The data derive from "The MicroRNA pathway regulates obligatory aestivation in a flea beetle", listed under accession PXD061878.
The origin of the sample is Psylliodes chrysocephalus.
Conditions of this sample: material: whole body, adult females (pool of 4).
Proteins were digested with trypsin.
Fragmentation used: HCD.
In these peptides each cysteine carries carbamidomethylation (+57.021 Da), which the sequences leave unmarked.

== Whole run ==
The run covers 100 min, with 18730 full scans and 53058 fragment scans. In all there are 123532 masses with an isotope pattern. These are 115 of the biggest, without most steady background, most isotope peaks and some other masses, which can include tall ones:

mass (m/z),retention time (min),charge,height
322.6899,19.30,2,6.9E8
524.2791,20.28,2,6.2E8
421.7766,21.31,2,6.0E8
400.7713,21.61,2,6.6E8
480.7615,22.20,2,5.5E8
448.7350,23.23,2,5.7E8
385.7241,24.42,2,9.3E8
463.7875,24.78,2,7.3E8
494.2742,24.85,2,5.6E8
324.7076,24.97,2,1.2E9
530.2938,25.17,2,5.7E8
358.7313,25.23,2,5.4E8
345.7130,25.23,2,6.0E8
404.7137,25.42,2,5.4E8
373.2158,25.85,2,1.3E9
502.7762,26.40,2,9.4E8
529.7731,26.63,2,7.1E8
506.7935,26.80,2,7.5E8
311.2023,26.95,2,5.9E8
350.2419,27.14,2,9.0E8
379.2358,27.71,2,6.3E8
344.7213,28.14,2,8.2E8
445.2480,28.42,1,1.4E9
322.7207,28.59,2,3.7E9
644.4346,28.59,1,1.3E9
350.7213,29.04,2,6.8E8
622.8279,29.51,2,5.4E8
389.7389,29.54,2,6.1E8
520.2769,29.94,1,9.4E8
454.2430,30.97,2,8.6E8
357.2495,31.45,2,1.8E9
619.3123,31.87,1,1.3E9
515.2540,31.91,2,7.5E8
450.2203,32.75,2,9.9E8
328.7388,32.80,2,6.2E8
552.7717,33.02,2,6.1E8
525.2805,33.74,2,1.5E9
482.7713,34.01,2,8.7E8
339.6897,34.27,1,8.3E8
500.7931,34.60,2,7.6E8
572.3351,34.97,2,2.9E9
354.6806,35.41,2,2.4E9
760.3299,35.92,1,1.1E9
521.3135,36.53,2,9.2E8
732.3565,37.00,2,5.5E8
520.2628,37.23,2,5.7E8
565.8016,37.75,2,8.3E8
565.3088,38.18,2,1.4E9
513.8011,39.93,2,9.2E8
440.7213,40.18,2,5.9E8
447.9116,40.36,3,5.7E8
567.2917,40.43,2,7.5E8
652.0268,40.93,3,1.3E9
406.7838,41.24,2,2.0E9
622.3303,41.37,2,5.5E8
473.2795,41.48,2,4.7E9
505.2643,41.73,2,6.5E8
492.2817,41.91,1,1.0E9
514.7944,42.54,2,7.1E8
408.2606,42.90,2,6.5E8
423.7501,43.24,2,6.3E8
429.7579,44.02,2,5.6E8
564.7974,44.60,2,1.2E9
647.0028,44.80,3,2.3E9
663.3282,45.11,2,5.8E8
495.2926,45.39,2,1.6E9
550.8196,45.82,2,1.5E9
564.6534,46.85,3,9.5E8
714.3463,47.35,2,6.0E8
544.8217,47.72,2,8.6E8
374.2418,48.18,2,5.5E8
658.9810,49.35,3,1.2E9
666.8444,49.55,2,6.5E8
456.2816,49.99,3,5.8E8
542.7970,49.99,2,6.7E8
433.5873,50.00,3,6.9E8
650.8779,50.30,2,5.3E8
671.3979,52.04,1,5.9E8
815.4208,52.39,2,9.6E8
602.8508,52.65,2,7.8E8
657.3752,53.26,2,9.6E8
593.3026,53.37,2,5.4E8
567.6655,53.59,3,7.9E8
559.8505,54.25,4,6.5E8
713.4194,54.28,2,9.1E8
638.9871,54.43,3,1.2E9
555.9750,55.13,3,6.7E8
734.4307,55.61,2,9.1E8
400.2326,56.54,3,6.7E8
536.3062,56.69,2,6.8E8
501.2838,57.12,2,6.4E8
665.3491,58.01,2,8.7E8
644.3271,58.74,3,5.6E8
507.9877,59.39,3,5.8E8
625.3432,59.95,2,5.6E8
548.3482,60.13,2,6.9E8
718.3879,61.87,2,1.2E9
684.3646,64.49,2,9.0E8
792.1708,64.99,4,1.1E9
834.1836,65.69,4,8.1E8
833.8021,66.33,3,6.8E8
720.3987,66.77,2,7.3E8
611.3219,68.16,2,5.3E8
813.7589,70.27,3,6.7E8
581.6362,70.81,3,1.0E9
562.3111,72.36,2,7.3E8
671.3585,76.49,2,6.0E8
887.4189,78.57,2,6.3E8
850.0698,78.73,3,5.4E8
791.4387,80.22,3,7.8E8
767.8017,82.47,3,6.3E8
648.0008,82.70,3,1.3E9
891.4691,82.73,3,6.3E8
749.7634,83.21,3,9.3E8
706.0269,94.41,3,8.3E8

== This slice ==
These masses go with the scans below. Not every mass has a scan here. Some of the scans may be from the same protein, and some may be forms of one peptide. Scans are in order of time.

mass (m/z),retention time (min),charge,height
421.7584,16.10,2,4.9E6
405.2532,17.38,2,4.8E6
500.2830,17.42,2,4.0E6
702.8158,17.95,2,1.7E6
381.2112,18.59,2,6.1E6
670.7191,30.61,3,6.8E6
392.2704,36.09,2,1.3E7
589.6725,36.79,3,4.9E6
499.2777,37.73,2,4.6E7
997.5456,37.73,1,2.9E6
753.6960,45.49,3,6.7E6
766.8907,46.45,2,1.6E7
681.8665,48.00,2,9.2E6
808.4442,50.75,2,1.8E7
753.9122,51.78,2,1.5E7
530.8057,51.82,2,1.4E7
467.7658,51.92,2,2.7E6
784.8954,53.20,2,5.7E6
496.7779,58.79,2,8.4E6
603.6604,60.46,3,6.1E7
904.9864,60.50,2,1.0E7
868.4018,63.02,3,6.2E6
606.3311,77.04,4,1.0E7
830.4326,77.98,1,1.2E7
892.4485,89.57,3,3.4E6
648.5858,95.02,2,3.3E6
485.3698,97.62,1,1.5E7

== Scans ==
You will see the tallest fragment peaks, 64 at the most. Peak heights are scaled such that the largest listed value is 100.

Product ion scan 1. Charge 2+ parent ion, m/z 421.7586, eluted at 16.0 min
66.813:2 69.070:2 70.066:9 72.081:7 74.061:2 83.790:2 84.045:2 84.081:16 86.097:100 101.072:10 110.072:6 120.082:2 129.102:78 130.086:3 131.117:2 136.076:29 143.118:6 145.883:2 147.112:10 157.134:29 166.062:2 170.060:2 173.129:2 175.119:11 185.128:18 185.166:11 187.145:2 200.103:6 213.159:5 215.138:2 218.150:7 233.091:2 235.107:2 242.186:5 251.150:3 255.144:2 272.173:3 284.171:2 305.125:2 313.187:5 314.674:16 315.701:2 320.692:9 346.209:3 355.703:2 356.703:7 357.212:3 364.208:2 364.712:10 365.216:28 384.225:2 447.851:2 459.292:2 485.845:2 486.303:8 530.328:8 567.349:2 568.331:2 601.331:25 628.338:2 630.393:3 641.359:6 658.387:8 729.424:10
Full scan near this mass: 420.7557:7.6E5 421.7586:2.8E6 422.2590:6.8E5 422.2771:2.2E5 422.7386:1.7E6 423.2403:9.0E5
Peak identities: 147.11 (y1); 218.15 (y2); 346.21 (y3); 459.29 (y4); 530.33 (y5); 658.39 (y6); 729.42 (y7); 365.22 (y7^2); 185.13 (b2); 313.19 (b3); 384.23 (b4); 129.10 (y1-H2O); 130.09 (y1-NH3); 641.36 (y6-NH3); 356.70 (y7-NH3^2); 157.13 (a2); 200.10 (internal-AQ); 84.05 (immonium Q-NH3); 84.08 (immonium K-NH3); 86.10 (immonium L/I); 101.07 (immonium Q)
Assignment: IAQALQAK
Chance of being right: 99%
Protein: Dolichyl-diphosphooligosaccharide--protein glycosyltransferase subunit 2 (PSYICH_LOCUS5376, A0A9P0CQR2)

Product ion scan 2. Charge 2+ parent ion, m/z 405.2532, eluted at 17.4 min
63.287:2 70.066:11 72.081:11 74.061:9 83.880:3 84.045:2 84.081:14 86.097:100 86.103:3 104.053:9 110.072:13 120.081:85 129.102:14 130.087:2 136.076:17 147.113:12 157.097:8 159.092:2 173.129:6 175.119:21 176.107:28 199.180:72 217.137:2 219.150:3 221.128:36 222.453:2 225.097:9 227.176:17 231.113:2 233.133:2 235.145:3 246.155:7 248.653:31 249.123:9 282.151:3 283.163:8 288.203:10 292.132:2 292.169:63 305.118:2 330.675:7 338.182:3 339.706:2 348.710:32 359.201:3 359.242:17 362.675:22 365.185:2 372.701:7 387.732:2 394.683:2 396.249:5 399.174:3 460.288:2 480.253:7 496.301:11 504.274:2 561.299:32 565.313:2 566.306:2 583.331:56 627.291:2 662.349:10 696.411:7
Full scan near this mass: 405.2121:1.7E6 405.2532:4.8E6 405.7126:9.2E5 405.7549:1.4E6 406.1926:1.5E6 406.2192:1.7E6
Peak identities: 175.12 (y1); 246.16 (y2); 359.24 (y3); 496.30 (y4); 248.65 (y4^2); 583.33 (y5); 292.17 (y5^2); 696.41 (y6); 348.71 (y6^2); 227.18 (b2); 566.31 (y5-NH3); 283.16 (y5-H2O^2); 339.71 (y6-H2O^2); 199.18 (a2); 396.25 (precursor-H2O^2); 225.10 (internal-SH); 338.18 (internal-LSH); 86.10 (immonium L/I); 110.07 (immonium H)
Assignment: LLSHLAR
Chance of being right: 95%
Protein: Dolichyl-diphosphooligosaccharide--protein glycosyltransferase subunit 2 (PSYICH_LOCUS5376, A0A9P0CQR2)

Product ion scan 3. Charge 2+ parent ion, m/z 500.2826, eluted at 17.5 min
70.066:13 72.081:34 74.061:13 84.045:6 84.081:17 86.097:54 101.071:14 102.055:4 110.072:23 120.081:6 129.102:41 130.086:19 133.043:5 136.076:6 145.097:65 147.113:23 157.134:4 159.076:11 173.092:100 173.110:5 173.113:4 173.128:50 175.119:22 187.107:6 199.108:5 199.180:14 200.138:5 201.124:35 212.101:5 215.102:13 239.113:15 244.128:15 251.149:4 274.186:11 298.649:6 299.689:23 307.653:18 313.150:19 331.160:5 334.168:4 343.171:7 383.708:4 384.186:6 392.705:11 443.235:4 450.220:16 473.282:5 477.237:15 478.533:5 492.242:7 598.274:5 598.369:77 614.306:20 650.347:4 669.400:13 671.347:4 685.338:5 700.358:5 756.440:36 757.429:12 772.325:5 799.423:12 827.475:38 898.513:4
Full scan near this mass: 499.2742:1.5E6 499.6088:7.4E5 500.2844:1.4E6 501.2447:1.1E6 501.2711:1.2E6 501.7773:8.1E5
Peak identities: 175.12 (y1); 274.19 (y2); 598.37 (y5); 299.69 (y5^2); 669.40 (y6); 756.44 (y7); 827.48 (y8); 898.51 (y9); 173.09 (b2); 244.13 (b3); 331.16 (b4); 313.15 (b4-H2O); 384.19 (b5-H2O); 74.06 (a1); 145.10 (a2); 159.08 (internal-AS); 70.07 (immonium P); 72.08 (immonium V); 84.05 (immonium Q-NH3); 101.07 (immonium Q)
Assignment: TAASAPVQVR
Chance of being right: 99%
Protein: Flocculation protein FLO11 (PSYICH_LOCUS15343, A0A9P0GNT6)

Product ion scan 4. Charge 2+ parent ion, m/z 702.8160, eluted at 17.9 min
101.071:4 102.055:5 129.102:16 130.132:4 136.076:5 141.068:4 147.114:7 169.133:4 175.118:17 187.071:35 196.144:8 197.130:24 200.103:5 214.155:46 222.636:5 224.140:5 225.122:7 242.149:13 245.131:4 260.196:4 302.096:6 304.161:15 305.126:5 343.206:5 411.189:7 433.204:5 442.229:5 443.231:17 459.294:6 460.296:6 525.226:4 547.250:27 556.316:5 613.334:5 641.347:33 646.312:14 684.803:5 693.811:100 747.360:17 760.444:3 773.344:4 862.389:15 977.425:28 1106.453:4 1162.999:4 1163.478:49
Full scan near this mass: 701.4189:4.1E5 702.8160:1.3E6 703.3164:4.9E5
Peak identities: 175.12 (y1); 304.16 (y2); 433.20 (y3); 547.25 (y4); 646.31 (y5); 747.36 (y6); 862.39 (y7); 977.43 (y8); 1106.45 (y9); 1163.48 (y10); 242.15 (b2); 224.14 (b2-H2O); 225.12 (b2-NH3); 411.19 (b4-NH3); 525.23 (b5-H2O); 101.07 (a1); 214.16 (a2); 693.81 (precursor-H2O^2); 187.07 (internal-GE); 302.10 (internal-GED); 102.06 (immonium E)
Assignment: QLGEDDTVNEER
Chance of being right: 99%
Protein: Flocculation protein FLO11 (PSYICH_LOCUS15343, A0A9P0GNT6)

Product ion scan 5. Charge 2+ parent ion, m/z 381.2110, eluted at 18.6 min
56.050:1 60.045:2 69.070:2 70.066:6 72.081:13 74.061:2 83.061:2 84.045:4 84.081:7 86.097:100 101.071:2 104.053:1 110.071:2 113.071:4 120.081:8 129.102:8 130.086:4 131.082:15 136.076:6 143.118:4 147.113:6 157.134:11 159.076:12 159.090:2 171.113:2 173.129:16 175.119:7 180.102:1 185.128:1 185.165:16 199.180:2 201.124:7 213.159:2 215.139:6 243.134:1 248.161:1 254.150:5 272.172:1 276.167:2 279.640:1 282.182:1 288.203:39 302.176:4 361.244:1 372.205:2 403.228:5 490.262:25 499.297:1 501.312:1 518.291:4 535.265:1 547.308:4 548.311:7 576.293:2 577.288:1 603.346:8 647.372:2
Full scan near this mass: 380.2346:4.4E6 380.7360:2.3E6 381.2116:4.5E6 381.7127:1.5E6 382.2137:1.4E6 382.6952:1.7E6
Peak identities: 175.12 (y1); 288.20 (y2); 403.23 (y3); 490.26 (y4); 603.35 (y5); 302.18 (y5^2); 159.08 (b2); 254.15 (b3-H2O); 131.08 (a2); 372.21 (precursor-H2O^2); 173.13 (internal-SI-CO); 201.12 (internal-SI); 60.05 (immonium S); 86.10 (immonium L/I)
Assignment: ASISDIR
Chance of being right: 95%
Protein: Dolichyl-diphosphooligosaccharide--protein glycosyltransferase subunit 2 (PSYICH_LOCUS5376, A0A9P0CQR2)

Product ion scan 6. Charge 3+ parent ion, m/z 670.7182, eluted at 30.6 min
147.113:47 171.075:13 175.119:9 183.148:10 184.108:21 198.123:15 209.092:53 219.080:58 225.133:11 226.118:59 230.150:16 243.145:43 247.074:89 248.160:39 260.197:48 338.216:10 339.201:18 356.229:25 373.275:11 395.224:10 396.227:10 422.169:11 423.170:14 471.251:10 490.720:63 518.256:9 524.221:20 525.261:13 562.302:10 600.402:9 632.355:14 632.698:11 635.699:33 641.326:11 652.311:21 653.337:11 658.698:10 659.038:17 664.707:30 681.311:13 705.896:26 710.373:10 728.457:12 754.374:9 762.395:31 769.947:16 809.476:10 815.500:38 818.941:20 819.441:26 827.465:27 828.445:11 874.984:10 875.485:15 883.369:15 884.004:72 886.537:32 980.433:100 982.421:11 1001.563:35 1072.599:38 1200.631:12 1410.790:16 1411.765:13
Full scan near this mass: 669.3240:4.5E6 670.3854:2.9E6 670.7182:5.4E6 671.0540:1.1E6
Peak identities: 147.11 (y1); 260.20 (y2); 373.28 (y3); 600.40 (y5); 728.46 (y6); 815.50 (y7); 886.54 (y8); 1001.56 (y9); 1072.60 (y10); 1410.79 (y13); 705.90 (y13^2); 769.95 (y14^2); 827.47 (y15^2); 884.00 (y16^2); 243.15 (b2); 356.23 (b3); 471.25 (b4); 809.48 (b7); 562.30 (b10^2); 762.40 (b14^2); 818.94 (b15^2); 875.49 (b16^2); 874.98 (y16-H2O^2); 225.13 (b2-H2O); 226.12 (b2-NH3); 338.22 (b3-H2O); 339.20 (b3-NH3); 664.71 (precursor-NH3^3); 819.44 (b15^2 iso1)
Assignment: NKLDKPLQADASQNLIIK selected as M+1
Chance of being right: 99%
Protein: Dolichyl-diphosphooligosaccharide--protein glycosyltransferase subunit 2 (PSYICH_LOCUS5376, A0A9P0CQR2)

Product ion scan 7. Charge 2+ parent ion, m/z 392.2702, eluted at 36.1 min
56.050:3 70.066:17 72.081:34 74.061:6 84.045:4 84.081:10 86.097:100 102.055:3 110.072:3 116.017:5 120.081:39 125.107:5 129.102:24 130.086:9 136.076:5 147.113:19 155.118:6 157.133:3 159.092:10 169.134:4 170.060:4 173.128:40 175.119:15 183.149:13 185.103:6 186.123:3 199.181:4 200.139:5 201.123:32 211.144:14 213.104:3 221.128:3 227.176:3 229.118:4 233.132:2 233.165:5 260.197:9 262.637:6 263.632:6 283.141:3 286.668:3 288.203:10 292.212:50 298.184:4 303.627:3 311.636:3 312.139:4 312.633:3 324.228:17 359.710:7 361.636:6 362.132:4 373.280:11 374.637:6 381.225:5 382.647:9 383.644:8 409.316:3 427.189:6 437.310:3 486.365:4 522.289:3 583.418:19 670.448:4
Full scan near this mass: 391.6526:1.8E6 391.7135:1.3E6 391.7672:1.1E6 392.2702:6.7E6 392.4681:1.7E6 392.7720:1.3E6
Peak identities: 147.11 (y1); 260.20 (y2); 373.28 (y3); 486.37 (y4); 583.42 (y5); 292.21 (y5^2); 670.45 (y6); 201.12 (b2); 129.10 (y1-H2O); 130.09 (y1-NH3); 173.13 (a2); 183.15 (internal-PI-CO); 199.18 (internal-IL-CO); 211.14 (internal-PI); 227.18 (internal-IL); 324.23 (internal-PIL); 437.31 (internal-PILL); 70.07 (immonium P); 84.08 (immonium K-NH3); 86.10 (immonium L/I)
Assignment: LSPILLK
Chance of being right: 65%
Other contenders: ISPILLK (25%)
Protein: CRAL-TRIO domain-containing protein (PSYICH_LOCUS8424, A0A9P0GGD7)

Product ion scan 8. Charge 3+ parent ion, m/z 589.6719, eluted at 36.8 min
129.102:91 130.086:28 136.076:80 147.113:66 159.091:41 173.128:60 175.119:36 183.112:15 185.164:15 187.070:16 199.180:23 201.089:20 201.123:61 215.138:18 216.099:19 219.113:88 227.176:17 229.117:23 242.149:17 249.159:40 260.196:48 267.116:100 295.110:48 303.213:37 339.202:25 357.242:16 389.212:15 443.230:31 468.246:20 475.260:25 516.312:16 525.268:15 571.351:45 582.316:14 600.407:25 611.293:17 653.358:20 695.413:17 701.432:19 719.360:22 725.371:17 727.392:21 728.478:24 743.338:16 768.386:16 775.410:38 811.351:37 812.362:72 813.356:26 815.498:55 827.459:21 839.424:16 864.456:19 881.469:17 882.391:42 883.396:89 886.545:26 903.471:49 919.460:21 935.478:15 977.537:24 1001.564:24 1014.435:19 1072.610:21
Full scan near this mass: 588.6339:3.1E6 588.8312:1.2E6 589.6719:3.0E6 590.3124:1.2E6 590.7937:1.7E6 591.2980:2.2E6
Peak identities: 147.11 (y1); 260.20 (y2); 600.41 (y5); 728.48 (y6); 815.50 (y7); 886.55 (y8); 1001.56 (y9); 1072.61 (y10); 827.46 (y15^2); 229.12 (b2); 695.41 (b6); 881.47 (b8); 129.10 (y1-H2O); 130.09 (y1-NH3); 339.20 (b3-H2O); 864.46 (b8-NH3); 935.48 (b9-NH3); 468.25 (b9-NH3^2); 201.12 (a2); 525.27 (internal-PLQAD)
Assignment: LDKPLQADASQNLIIK
Chance of being right: 99%
Protein: Dolichyl-diphosphooligosaccharide--protein glycosyltransferase subunit 2 (PSYICH_LOCUS5376, A0A9P0CQR2)

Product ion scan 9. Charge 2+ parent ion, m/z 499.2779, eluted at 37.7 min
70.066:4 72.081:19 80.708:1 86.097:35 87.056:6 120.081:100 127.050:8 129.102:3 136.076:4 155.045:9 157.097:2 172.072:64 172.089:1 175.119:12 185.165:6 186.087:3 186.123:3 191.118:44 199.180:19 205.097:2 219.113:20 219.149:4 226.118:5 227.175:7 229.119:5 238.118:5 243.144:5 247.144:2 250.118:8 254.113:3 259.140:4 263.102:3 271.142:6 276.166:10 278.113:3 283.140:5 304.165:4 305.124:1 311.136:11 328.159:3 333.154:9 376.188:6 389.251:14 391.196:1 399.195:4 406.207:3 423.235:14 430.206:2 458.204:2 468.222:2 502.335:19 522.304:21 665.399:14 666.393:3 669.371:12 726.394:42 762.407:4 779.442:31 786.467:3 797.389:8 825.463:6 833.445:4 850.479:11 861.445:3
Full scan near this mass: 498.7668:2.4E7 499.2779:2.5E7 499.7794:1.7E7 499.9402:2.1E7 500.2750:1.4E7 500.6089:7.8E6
Peak identities: 175.12 (y1); 276.17 (y2); 389.25 (y3); 502.34 (y4); 665.40 (y5); 779.44 (y6); 850.48 (y7); 219.11 (b2); 333.15 (b3); 259.14 (y2-NH3); 762.41 (y6-NH3); 833.45 (y7-NH3); 191.12 (a2); 186.09 (internal-AN); 199.18 (internal-LL-CO); 227.18 (internal-LL); 250.12 (internal-NY-CO); 278.11 (internal-NY); 391.20 (internal-NYL); 86.10 (immonium L/I); 87.06 (immonium N); 120.08 (immonium F); 136.08 (immonium Y)
Assignment: FANYLLTR
Chance of being right: 99%
Protein: Dolichyl-diphosphooligosaccharide--protein glycosyltransferase subunit 2 (PSYICH_LOCUS5376, A0A9P0CQR2)

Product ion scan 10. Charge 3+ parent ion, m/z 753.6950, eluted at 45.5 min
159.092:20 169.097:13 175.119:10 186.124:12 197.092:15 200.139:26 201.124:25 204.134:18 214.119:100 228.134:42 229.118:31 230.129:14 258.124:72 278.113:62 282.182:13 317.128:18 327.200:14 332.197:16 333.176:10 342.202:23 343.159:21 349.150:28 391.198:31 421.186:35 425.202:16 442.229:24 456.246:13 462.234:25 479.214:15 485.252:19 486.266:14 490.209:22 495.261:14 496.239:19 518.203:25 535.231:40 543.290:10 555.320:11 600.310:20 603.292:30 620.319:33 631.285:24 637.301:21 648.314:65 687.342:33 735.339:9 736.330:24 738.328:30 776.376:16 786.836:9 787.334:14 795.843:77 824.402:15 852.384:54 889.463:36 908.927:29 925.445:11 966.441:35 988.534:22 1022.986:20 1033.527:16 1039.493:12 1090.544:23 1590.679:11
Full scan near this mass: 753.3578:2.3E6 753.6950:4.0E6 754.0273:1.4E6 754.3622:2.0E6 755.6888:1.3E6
Peak identities: 204.13 (y2); 486.27 (y5); 543.29 (y6); 600.31 (y7); 687.34 (y8); 824.40 (y9); 925.45 (y10); 1039.49 (y11); 637.30 (y13^2); 738.33 (y15^2); 1590.68 (y16); 795.84 (y16^2); 852.38 (y17^2); 908.93 (y18^2); 966.44 (y19^2); 1022.99 (y20^2); 214.12 (b2); 327.20 (b3); 442.23 (b4); 786.84 (y16-H2O^2); 787.33 (y16-NH3^2); 197.09 (b2-NH3); 425.20 (b4-NH3); 186.12 (a2); 342.20 (internal-LDL); 343.16 (internal-NLD); 349.15 (internal-SFN); 456.25 (internal-NLDL)
Assignment: VNLDLIDSDSFNTHSGGPGQGK selected as M+1
Chance of being right: 99%
Protein: Flocculation protein FLO11 (PSYICH_LOCUS15343, A0A9P0GNT6)

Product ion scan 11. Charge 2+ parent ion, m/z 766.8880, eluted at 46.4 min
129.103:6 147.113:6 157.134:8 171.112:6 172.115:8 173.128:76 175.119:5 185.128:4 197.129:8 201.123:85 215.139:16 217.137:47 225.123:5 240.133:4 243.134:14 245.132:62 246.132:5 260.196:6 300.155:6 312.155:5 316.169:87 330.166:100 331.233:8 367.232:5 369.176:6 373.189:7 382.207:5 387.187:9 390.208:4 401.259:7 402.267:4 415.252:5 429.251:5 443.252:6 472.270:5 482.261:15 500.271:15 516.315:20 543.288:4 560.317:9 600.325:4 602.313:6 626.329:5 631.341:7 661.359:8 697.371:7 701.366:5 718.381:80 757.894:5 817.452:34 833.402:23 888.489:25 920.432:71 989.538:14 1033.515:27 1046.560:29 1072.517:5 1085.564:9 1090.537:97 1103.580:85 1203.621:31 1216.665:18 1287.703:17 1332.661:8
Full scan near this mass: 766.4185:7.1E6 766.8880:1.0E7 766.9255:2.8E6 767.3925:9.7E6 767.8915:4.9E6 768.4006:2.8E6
Peak identities: 147.11 (y1); 260.20 (y2); 331.23 (y3); 402.27 (y4); 516.32 (y6); 631.34 (y7); 718.38 (y8); 833.40 (y9); 920.43 (y10); 1033.52 (y11); 1090.54 (y12); 1203.62 (y13); 602.31 (y13^2); 1332.66 (y14); 201.12 (b2); 330.17 (b3); 443.25 (b4); 500.27 (b5); 129.10 (y1-H2O); 1072.52 (y12-H2O); 312.16 (b3-H2O); 482.26 (b5-H2O); 173.13 (a2); 415.25 (a4); 757.89 (precursor-H2O^2); 157.13 (internal-AL-CO); 171.11 (internal-IG); 185.13 (internal-AL); 215.14 (internal-LE-CO); 225.12 (internal-LE-H2O); 243.13 (internal-LE); 300.16 (internal-EIG)
Assignment: SLEIGLSDSDGGAALK
Chance of being right: 90%
Protein: Dolichyl-diphosphooligosaccharide--protein glycosyltransferase subunit 2 (PSYICH_LOCUS5376, A0A9P0CQR2)
Probable co-eluting peptide: MLALGGTAVGTGLNTR (2+, m/z 766.42): 175.12 (y1); 245.13 (b2); 316.17 (b3); 390.21 (y3); 429.25 (b4); 560.32 (y5); 661.36 (y6); 817.45 (y8); 888.49 (y9); 989.54 (y10); 1046.56 (y11); 1103.58 (y12); 1216.67 (y13); 1287.70 (y14)

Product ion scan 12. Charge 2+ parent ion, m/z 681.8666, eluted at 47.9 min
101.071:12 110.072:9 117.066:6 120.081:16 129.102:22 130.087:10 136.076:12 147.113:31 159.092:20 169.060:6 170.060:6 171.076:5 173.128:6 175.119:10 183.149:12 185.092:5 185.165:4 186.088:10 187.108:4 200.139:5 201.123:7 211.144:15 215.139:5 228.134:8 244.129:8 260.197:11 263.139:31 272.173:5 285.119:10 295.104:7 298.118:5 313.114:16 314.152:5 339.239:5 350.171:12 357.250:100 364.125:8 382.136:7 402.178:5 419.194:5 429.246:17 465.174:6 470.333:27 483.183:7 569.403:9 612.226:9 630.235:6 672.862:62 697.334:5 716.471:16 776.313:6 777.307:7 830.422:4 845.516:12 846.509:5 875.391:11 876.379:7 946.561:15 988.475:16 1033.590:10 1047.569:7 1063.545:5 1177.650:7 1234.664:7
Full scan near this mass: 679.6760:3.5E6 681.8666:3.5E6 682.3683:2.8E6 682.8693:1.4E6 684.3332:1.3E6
Peak identities: 147.11 (y1); 260.20 (y2); 357.25 (y3); 470.33 (y4); 569.40 (y5); 716.47 (y6); 845.52 (y7); 946.56 (y8); 1033.59 (y9); 1177.65 (y11); 1234.66 (y12); 186.09 (b2); 129.10 (y1-H2O); 130.09 (y1-NH3); 339.24 (y3-H2O); 169.06 (b2-NH3); 313.11 (b4-NH3); 630.24 (b7-NH3); 777.31 (b8-NH3); 875.39 (b9-H2O); 876.38 (b9-NH3); 988.48 (b10-H2O); 101.07 (a1); 672.86 (precursor-H2O^2); 183.15 (internal-LP-CO); 211.14 (internal-LP); 120.08 (immonium F)
Assignment: QGGSSTEFVLPLK
Chance of being right: 99%
Protein: Dolichyl-diphosphooligosaccharide--protein glycosyltransferase subunit 2 (PSYICH_LOCUS5376, A0A9P0CQR2)

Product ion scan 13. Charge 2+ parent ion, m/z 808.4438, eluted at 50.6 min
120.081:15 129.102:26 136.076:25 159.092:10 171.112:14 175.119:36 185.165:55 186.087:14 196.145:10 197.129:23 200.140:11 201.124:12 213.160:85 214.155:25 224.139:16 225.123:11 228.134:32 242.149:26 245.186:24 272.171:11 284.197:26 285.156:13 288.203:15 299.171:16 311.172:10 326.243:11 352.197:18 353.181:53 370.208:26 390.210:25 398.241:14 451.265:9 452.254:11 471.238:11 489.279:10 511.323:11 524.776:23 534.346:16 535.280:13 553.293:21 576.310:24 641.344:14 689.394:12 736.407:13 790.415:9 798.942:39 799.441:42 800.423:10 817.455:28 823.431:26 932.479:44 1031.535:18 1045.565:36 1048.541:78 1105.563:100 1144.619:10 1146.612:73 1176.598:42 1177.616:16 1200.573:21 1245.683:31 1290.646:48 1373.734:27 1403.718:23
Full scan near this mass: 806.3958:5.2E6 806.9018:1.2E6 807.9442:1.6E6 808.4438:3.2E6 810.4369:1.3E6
Peak identities: 175.12 (y1); 288.20 (y2); 823.43 (y7); 1048.54 (y9); 524.78 (y9^2); 1105.56 (y10); 1176.60 (y11); 1290.65 (y12); 1403.72 (y13); 213.16 (b2); 326.24 (b3); 511.32 (b5); 185.17 (a2); 799.44 (precursor-H2O^2); 186.09 (internal-NA); 200.14 (internal-IN-CO); 228.13 (internal-IN); 299.17 (internal-INA); 120.08 (immonium F)
Assignment: VIINAGPQSSDFVIR
Chance of being right: 99%
Protein: Dolichyl-diphosphooligosaccharide--protein glycosyltransferase subunit 2 (PSYICH_LOCUS5376, A0A9P0CQR2)
Probable co-eluting peptide: QLQVTLDQLSVSQR (2+, m/z 807.94): 242.15 (b2); 370.21 (b3); 390.21 (y3); 489.28 (y4); 576.31 (y5); 689.39 (y6); 817.46 (y7); 932.48 (y8); 1045.57 (y9); 1146.61 (y10); 1245.68 (y11); 1373.73 (y12)

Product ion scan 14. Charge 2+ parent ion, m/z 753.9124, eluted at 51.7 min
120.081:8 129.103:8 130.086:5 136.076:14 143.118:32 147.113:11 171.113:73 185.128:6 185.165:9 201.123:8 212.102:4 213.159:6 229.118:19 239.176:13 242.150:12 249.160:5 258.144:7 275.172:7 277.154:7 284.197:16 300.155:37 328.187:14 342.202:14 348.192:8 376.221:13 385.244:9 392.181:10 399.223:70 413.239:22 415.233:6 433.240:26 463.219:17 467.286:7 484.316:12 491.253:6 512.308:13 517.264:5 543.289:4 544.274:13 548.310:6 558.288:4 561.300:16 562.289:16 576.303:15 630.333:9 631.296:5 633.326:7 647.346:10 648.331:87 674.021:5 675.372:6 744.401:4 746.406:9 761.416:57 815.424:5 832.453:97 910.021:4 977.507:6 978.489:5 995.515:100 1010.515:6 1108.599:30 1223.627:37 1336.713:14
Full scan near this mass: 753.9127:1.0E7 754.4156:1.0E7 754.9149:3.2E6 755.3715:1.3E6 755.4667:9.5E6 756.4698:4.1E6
Peak identities: 147.11 (y1); 275.17 (y2); 376.22 (y3); 433.24 (y4); 561.30 (y5); 648.33 (y6); 761.42 (y7); 832.45 (y8); 995.52 (y9); 1108.60 (y10); 1223.63 (y11); 1336.71 (y12); 171.11 (b2); 284.20 (b3); 399.22 (b4); 512.31 (b5); 675.37 (b6); 746.41 (b7); 129.10 (y1-H2O); 130.09 (y1-NH3); 258.14 (y2-NH3); 415.23 (y4-H2O); 543.29 (y5-H2O); 544.27 (y5-NH3); 815.42 (y8-NH3); 977.51 (y9-H2O); 978.49 (y9-NH3); 143.12 (a2); 484.32 (a5); 185.13 (internal-AL); 201.12 (internal-IS); 229.12 (internal-LD); 249.16 (internal-LY-CO); 277.15 (internal-LY); 300.16 (internal-ALD); 342.20 (internal-LDL); 348.19 (internal-LYA); 392.18 (internal-DLY); 413.24 (internal-ALDL); 463.22 (internal-DLYA); 136.08 (immonium Y)
Assignment: VALDLYAISQGTQK
Chance of being right: 99%
Protein: Flocculation protein FLO11 (PSYICH_LOCUS15343, A0A9P0GNT6)

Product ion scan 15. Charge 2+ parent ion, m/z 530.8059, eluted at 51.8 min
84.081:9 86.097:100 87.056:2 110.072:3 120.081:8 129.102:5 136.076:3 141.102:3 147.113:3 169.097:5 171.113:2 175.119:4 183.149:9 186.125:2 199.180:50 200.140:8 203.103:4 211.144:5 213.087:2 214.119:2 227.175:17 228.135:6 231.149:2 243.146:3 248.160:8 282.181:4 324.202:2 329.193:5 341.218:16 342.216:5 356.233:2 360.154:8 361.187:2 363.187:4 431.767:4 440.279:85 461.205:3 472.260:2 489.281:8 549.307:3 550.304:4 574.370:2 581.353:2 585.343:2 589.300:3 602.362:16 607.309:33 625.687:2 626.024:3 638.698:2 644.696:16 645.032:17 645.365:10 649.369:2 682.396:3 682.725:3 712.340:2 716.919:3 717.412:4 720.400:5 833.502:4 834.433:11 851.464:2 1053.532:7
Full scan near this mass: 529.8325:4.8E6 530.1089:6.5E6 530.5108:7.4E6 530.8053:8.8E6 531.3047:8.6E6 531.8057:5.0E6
Peak identities: 147.11 (y1); 248.16 (y2); 363.19 (y3); 607.31 (y5); 834.43 (y7); 227.18 (b2); 341.22 (b3); 129.10 (y1-H2O); 589.30 (y5-H2O); 199.18 (a2); 183.15 (internal-IP-CO); 200.14 (internal-LN-CO); 211.14 (internal-IP); 228.14 (internal-LN); 360.15 (internal-PFD); 461.21 (internal-PFDT); 84.08 (immonium K-NH3); 86.10 (immonium L/I); 87.06 (immonium N); 120.08 (immonium F)
Assignment: LLNIPFDTK
Chance of being right: 99%
Protein: Dolichyl-diphosphooligosaccharide--protein glycosyltransferase subunit 2 (PSYICH_LOCUS5376, A0A9P0CQR2)

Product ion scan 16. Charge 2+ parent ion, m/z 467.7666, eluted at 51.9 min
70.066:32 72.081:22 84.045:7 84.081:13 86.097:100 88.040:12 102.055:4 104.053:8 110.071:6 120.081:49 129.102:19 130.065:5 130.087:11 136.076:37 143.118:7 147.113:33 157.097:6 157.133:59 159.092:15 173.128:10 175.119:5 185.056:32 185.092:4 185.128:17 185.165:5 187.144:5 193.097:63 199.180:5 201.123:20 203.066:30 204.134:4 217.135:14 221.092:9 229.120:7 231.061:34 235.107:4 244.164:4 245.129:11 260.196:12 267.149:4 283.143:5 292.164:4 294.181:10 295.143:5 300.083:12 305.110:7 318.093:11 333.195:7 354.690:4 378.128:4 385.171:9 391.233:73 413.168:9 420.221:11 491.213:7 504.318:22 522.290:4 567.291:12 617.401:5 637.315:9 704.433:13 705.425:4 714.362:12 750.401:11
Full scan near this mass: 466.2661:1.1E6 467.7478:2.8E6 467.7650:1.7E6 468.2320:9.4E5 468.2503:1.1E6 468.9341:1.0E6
Peak identities: 147.11 (y1); 260.20 (y2); 522.29 (y4); 637.32 (y5); 750.40 (y6); 185.13 (b2); 129.10 (y1-H2O); 130.09 (y1-NH3); 157.13 (a2); 378.13 (internal-DFD); 491.21 (internal-IDFD); 84.08 (immonium K-NH3); 86.10 (immonium L/I); 88.04 (immonium D); 120.08 (immonium F)
Assignment: AIIDFDIK
Chance of being right: 80%
Protein: Midasin (PSYICH_LOCUS5567, A0A9P0CPW2), if the peptide is right
Probable co-eluting peptide: DDSIIPFK (2+, m/z 467.75): 231.06 (b2); 294.18 (y2); 318.09 (b3); 391.23 (y3); 504.32 (y4); 617.40 (y5); 704.43 (y6)

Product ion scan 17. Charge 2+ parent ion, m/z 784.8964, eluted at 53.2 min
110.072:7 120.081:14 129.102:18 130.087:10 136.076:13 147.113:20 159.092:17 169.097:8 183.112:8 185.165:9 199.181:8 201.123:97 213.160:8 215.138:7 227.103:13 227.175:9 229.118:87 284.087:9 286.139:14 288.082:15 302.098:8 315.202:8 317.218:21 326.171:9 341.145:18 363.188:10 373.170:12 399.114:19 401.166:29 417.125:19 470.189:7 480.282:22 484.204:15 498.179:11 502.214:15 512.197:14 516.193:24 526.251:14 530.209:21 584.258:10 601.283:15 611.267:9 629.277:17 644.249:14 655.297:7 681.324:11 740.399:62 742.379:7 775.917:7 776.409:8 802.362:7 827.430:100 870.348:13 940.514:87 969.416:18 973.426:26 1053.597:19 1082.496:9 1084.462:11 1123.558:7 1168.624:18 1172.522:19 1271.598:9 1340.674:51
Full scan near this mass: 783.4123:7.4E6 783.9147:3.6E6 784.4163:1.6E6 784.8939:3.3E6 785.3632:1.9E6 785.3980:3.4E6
Peak identities: 147.11 (y1); 317.22 (y3); 480.28 (y4); 740.40 (y6); 827.43 (y7); 940.51 (y8); 1053.60 (y9); 1168.62 (y10); 1340.67 (y12); 229.12 (b2); 286.14 (b3); 401.17 (b4); 516.19 (b5); 629.28 (b6); 129.10 (y1-H2O); 130.09 (y1-NH3); 498.18 (b5-H2O); 611.27 (b6-H2O); 201.12 (a2); 373.17 (a4); 601.28 (a6); 199.18 (internal-II-CO); 227.18 (internal-II); 284.09 (internal-EGD-H2O); 288.08 (internal-GDD); 302.10 (internal-EGD); 417.13 (internal-EGDD); 136.08 (immonium Y)
Assignment: VEGDDIISPYYGIK
Chance of being right: 99%
Protein: Dolichyl-diphosphooligosaccharide--protein glycosyltransferase subunit 2 (PSYICH_LOCUS5376, A0A9P0CQR2)

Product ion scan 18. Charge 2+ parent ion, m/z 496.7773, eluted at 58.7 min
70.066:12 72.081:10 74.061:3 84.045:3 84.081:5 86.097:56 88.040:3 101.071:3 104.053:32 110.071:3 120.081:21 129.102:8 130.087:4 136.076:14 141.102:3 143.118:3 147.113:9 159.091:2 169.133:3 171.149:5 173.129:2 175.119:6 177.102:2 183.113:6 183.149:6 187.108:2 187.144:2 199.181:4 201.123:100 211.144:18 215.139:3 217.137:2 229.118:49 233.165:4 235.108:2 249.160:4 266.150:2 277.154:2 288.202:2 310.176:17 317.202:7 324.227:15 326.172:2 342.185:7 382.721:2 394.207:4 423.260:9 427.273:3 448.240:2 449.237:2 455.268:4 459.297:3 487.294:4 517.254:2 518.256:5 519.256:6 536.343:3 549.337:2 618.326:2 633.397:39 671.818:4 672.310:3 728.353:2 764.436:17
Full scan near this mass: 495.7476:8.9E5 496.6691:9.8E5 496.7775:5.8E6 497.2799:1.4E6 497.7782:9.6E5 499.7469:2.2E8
Peak identities: 147.11 (y1); 310.18 (y2); 423.26 (y3); 536.34 (y4); 633.40 (y5); 317.20 (y5^2); 764.44 (y6); 382.72 (y6^2); 229.12 (b2); 129.10 (y1-H2O); 130.09 (y1-NH3); 88.04 (a1); 201.12 (a2); 183.15 (internal-PL-CO); 211.14 (internal-PL); 249.16 (internal-IY-CO); 277.15 (internal-IY); 324.23 (internal-PLI); 342.19 (internal-LMP); 455.27 (internal-LMPL); 487.29 (internal-PLIY); 70.07 (immonium P); 84.08 (immonium K-NH3); 86.10 (immonium L/I); 104.05 (immonium M); 136.08 (immonium Y)
Assignment: DLMPLIYK
Chance of being right: 99%
Protein: CRAL-TRIO domain-containing protein (PSYICH_LOCUS8424, A0A9P0GGD7)

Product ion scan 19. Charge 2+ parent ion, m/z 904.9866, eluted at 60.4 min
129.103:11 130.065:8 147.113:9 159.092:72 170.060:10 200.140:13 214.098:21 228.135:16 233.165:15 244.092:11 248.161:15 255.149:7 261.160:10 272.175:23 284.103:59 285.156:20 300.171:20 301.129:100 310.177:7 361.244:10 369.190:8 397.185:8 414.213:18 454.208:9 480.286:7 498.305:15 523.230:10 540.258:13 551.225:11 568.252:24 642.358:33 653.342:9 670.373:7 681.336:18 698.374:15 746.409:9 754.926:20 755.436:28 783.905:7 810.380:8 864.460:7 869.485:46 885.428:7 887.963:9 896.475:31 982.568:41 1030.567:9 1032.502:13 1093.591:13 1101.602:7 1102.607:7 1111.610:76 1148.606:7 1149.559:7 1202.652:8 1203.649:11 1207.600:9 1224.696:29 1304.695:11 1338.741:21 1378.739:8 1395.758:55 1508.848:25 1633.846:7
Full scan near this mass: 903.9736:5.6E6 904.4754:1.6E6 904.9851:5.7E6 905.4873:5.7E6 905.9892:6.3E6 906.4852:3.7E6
Peak identities: 147.11 (y1); 248.16 (y2); 361.24 (y3); 498.31 (y4); 642.36 (y6); 755.44 (y7); 869.49 (y8); 982.57 (y9); 1111.61 (y10); 1224.70 (y11); 1338.74 (y12); 1395.76 (y13); 1508.85 (y14); 754.93 (y14^2); 301.13 (b2); 414.21 (b3); 129.10 (y1-H2O); 1093.59 (y10-H2O); 1378.74 (y13-NH3); 746.41 (y14-NH3^2); 284.10 (b2-NH3); 397.19 (b3-NH3); 454.21 (b4-NH3); 568.25 (b5-NH3); 681.34 (b6-NH3); 810.38 (b7-NH3); 896.48 (precursor-NH3^2); 200.14 (internal-NL-CO); 228.14 (internal-NL); 285.16 (internal-NLG); 159.09 (immonium W)
Assignment: WNLGNIEINLGSHLTK
Chance of being right: 99%
Protein: Dolichyl-diphosphooligosaccharide--protein glycosyltransferase subunit 2 (PSYICH_LOCUS5376, A0A9P0CQR2)

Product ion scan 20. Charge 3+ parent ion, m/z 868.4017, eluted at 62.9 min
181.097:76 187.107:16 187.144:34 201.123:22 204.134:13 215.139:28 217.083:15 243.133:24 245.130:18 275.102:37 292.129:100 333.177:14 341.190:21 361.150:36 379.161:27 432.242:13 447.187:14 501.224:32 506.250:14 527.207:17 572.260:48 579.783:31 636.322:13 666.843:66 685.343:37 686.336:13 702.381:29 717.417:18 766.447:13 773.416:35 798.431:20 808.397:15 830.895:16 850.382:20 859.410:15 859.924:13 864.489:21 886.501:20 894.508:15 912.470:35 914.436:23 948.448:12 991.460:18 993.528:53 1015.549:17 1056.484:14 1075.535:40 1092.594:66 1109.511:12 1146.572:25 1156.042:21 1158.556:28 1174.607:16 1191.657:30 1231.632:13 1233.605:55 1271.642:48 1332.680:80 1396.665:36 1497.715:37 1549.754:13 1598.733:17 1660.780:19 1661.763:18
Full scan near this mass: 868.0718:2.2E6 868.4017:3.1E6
Peak identities: 204.13 (y2); 341.19 (y3); 501.22 (y4); 572.26 (y5); 685.34 (y6); 798.43 (y7); 912.47 (y8); 1075.54 (y9); 1146.57 (y10); 1233.61 (y11); 1396.67 (y12); 1497.72 (y13); 1660.78 (y14); 830.90 (y14^2); 991.46 (y17^2); 1156.04 (y20^2); 292.13 (b2); 379.16 (b3); 187.11 (y2-NH3); 275.10 (b2-NH3); 361.15 (b3-H2O)
Assignment: YQSIESSFYTYSAYNLLACHGK selected as M+1
Chance of being right: 99%
Protein: Dolichyl-diphosphooligosaccharide--protein glycosyltransferase subunit 2 (PSYICH_LOCUS5376, A0A9P0CQR2)

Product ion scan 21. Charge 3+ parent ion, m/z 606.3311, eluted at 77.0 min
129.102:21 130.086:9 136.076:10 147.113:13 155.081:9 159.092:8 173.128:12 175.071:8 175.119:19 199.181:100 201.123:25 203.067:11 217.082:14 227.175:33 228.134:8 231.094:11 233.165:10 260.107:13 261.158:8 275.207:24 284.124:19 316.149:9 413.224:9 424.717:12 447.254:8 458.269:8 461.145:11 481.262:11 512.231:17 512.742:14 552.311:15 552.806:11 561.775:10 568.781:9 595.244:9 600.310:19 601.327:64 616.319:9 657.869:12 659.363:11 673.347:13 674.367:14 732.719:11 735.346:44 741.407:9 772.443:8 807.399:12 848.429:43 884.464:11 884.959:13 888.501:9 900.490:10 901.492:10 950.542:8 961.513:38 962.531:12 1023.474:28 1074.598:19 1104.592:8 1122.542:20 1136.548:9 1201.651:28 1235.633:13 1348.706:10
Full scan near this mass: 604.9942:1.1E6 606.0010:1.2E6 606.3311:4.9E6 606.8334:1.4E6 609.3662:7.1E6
Peak identities: 175.12 (y1); 413.22 (y3); 659.36 (y5); 772.44 (y6); 900.49 (y7); 1104.59 (y9); 552.81 (y9^2); 1201.65 (y10); 601.33 (y10^2); 657.87 (y11^2); 203.07 (b2); 284.12 (b3-H2O); 175.07 (a2); 600.31 (precursor-NH3^3); 901.49 (y7 iso1)
Assignment: DSVSIIPGFQLFVTHR selected as M+1
Chance of being right: 99%
Protein: Midasin (PSYICH_LOCUS5567, A0A9P0CPW2)

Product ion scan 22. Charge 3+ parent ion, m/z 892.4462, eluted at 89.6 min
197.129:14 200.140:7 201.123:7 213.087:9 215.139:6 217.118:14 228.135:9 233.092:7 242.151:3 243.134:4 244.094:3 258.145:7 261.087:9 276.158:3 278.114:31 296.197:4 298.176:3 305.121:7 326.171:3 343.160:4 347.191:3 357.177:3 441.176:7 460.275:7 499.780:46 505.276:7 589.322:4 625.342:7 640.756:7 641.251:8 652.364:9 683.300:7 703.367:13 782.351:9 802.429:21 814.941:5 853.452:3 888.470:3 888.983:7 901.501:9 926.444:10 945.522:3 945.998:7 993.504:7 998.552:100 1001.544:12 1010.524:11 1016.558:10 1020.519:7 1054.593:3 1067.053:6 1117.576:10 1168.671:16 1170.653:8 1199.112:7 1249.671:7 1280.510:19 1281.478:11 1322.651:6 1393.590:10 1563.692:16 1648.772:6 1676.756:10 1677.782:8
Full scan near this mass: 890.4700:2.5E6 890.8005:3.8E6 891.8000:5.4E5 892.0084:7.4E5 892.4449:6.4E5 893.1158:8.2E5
Peak identities: none made
Assignment: unidentified

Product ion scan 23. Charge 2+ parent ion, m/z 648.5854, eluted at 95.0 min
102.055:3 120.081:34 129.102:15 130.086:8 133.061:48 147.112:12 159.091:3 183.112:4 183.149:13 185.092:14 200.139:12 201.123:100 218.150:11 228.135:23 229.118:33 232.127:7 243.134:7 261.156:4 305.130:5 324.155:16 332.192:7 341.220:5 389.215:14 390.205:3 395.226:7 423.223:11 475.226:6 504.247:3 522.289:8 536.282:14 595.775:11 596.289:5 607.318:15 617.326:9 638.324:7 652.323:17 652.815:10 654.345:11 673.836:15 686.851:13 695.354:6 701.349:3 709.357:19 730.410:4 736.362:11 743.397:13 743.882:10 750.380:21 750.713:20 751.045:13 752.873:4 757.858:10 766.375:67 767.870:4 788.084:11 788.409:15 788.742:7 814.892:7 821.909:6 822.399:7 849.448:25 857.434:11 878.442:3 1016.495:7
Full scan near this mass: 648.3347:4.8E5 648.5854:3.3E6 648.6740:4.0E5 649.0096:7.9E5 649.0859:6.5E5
Peak identities: none made
Assignment: unidentified

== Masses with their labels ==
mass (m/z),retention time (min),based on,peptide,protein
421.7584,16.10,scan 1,IAQALQAK,Dolichyl-diphosphooligosaccharide--protein glycosyltransferase subunit 2 (A0A9P0CQR2)
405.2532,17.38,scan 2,LLSHLAR,Dolichyl-diphosphooligosaccharide--protein glycosyltransferase subunit 2 (A0A9P0CQR2)
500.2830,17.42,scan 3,TAASAPVQVR,Flocculation protein FLO11 (A0A9P0GNT6)
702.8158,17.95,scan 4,QLGEDDTVNEER,Flocculation protein FLO11 (A0A9P0GNT6)
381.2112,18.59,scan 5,ASISDIR,Dolichyl-diphosphooligosaccharide--protein glycosyltransferase subunit 2 (A0A9P0CQR2)
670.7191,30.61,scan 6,NKLDKPLQADASQNLIIK selected as M+1,Dolichyl-diphosphooligosaccharide--protein glycosyltransferase subunit 2 (A0A9P0CQR2)
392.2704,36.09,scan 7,LSPILLK (I or L uncertain),CRAL-TRIO domain-containing protein (A0A9P0GGD7)
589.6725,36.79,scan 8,LDKPLQADASQNLIIK,Dolichyl-diphosphooligosaccharide--protein glycosyltransferase subunit 2 (A0A9P0CQR2)
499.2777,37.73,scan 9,FANYLLTR,Dolichyl-diphosphooligosaccharide--protein glycosyltransferase subunit 2 (A0A9P0CQR2)
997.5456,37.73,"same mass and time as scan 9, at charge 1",FANYLLTR,Dolichyl-diphosphooligosaccharide--protein glycosyltransferase subunit 2 (A0A9P0CQR2)
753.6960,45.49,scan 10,VNLDLIDSDSFNTHSGGPGQGK selected as M+1,Flocculation protein FLO11 (A0A9P0GNT6)
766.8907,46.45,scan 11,SLEIGLSDSDGGAALK,Dolichyl-diphosphooligosaccharide--protein glycosyltransferase subunit 2 (A0A9P0CQR2)
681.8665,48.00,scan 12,QGGSSTEFVLPLK,Dolichyl-diphosphooligosaccharide--protein glycosyltransferase subunit 2 (A0A9P0CQR2)
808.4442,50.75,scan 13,VIINAGPQSSDFVIR,Dolichyl-diphosphooligosaccharide--protein glycosyltransferase subunit 2 (A0A9P0CQR2)
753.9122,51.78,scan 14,VALDLYAISQGTQK,Flocculation protein FLO11 (A0A9P0GNT6)
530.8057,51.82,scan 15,LLNIPFDTK,Dolichyl-diphosphooligosaccharide--protein glycosyltransferase subunit 2 (A0A9P0CQR2)
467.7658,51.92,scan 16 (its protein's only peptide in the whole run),AIIDFDIK (uncertain),"Midasin (A0A9P0CPW2), if the peptide is right (rests on one peptide)"
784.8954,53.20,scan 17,VEGDDIISPYYGIK,Dolichyl-diphosphooligosaccharide--protein glycosyltransferase subunit 2 (A0A9P0CQR2)
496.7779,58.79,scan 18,DLMPLIYK,CRAL-TRIO domain-containing protein (A0A9P0GGD7)
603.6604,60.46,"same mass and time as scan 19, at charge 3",WNLGNIEINLGSHLTK,Dolichyl-diphosphooligosaccharide--protein glycosyltransferase subunit 2 (A0A9P0CQR2)
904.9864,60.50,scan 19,WNLGNIEINLGSHLTK,Dolichyl-diphosphooligosaccharide--protein glycosyltransferase subunit 2 (A0A9P0CQR2)
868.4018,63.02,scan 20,YQSIESSFYTYSAYNLLACHGK selected as M+1,Dolichyl-diphosphooligosaccharide--protein glycosyltransferase subunit 2 (A0A9P0CQR2)
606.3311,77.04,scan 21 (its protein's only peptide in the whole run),DSVSIIPGFQLFVTHR selected as M+1,Midasin (A0A9P0CPW2) (rests on one peptide)
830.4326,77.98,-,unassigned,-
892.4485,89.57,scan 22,unassigned,-
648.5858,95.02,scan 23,unassigned,-
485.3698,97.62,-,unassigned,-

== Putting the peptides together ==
- Scans 1, 2, 5, 6, 8, 9, 11, 12, 13, 15, 17, 19 and 20: 13 peptides of Dolichyl-diphosphooligosaccharide--protein glycosyltransferase subunit 2 (PSYICH_LOCUS5376, A0A9P0CQR2). These scans cover residues 47-60, 64-72, 85-106, 125-131, 150-157, 236-243, 328-340, 348-362, 371-386, 394-411, 477-492 and 597-603 of its 612 residues.
- Scans 3, 4, 10 and 14: 4 peptides of Flocculation protein FLO11 (PSYICH_LOCUS15343, A0A9P0GNT6). These scans cover residues 270-281, 346-367, 421-434 and 729-738 of its 820 residues.
- Scans 7 and 18: 2 peptides of CRAL-TRIO domain-containing protein (PSYICH_LOCUS8424, A0A9P0GGD7). These scans cover residues 77-84 and 171-177 of its 304 residues.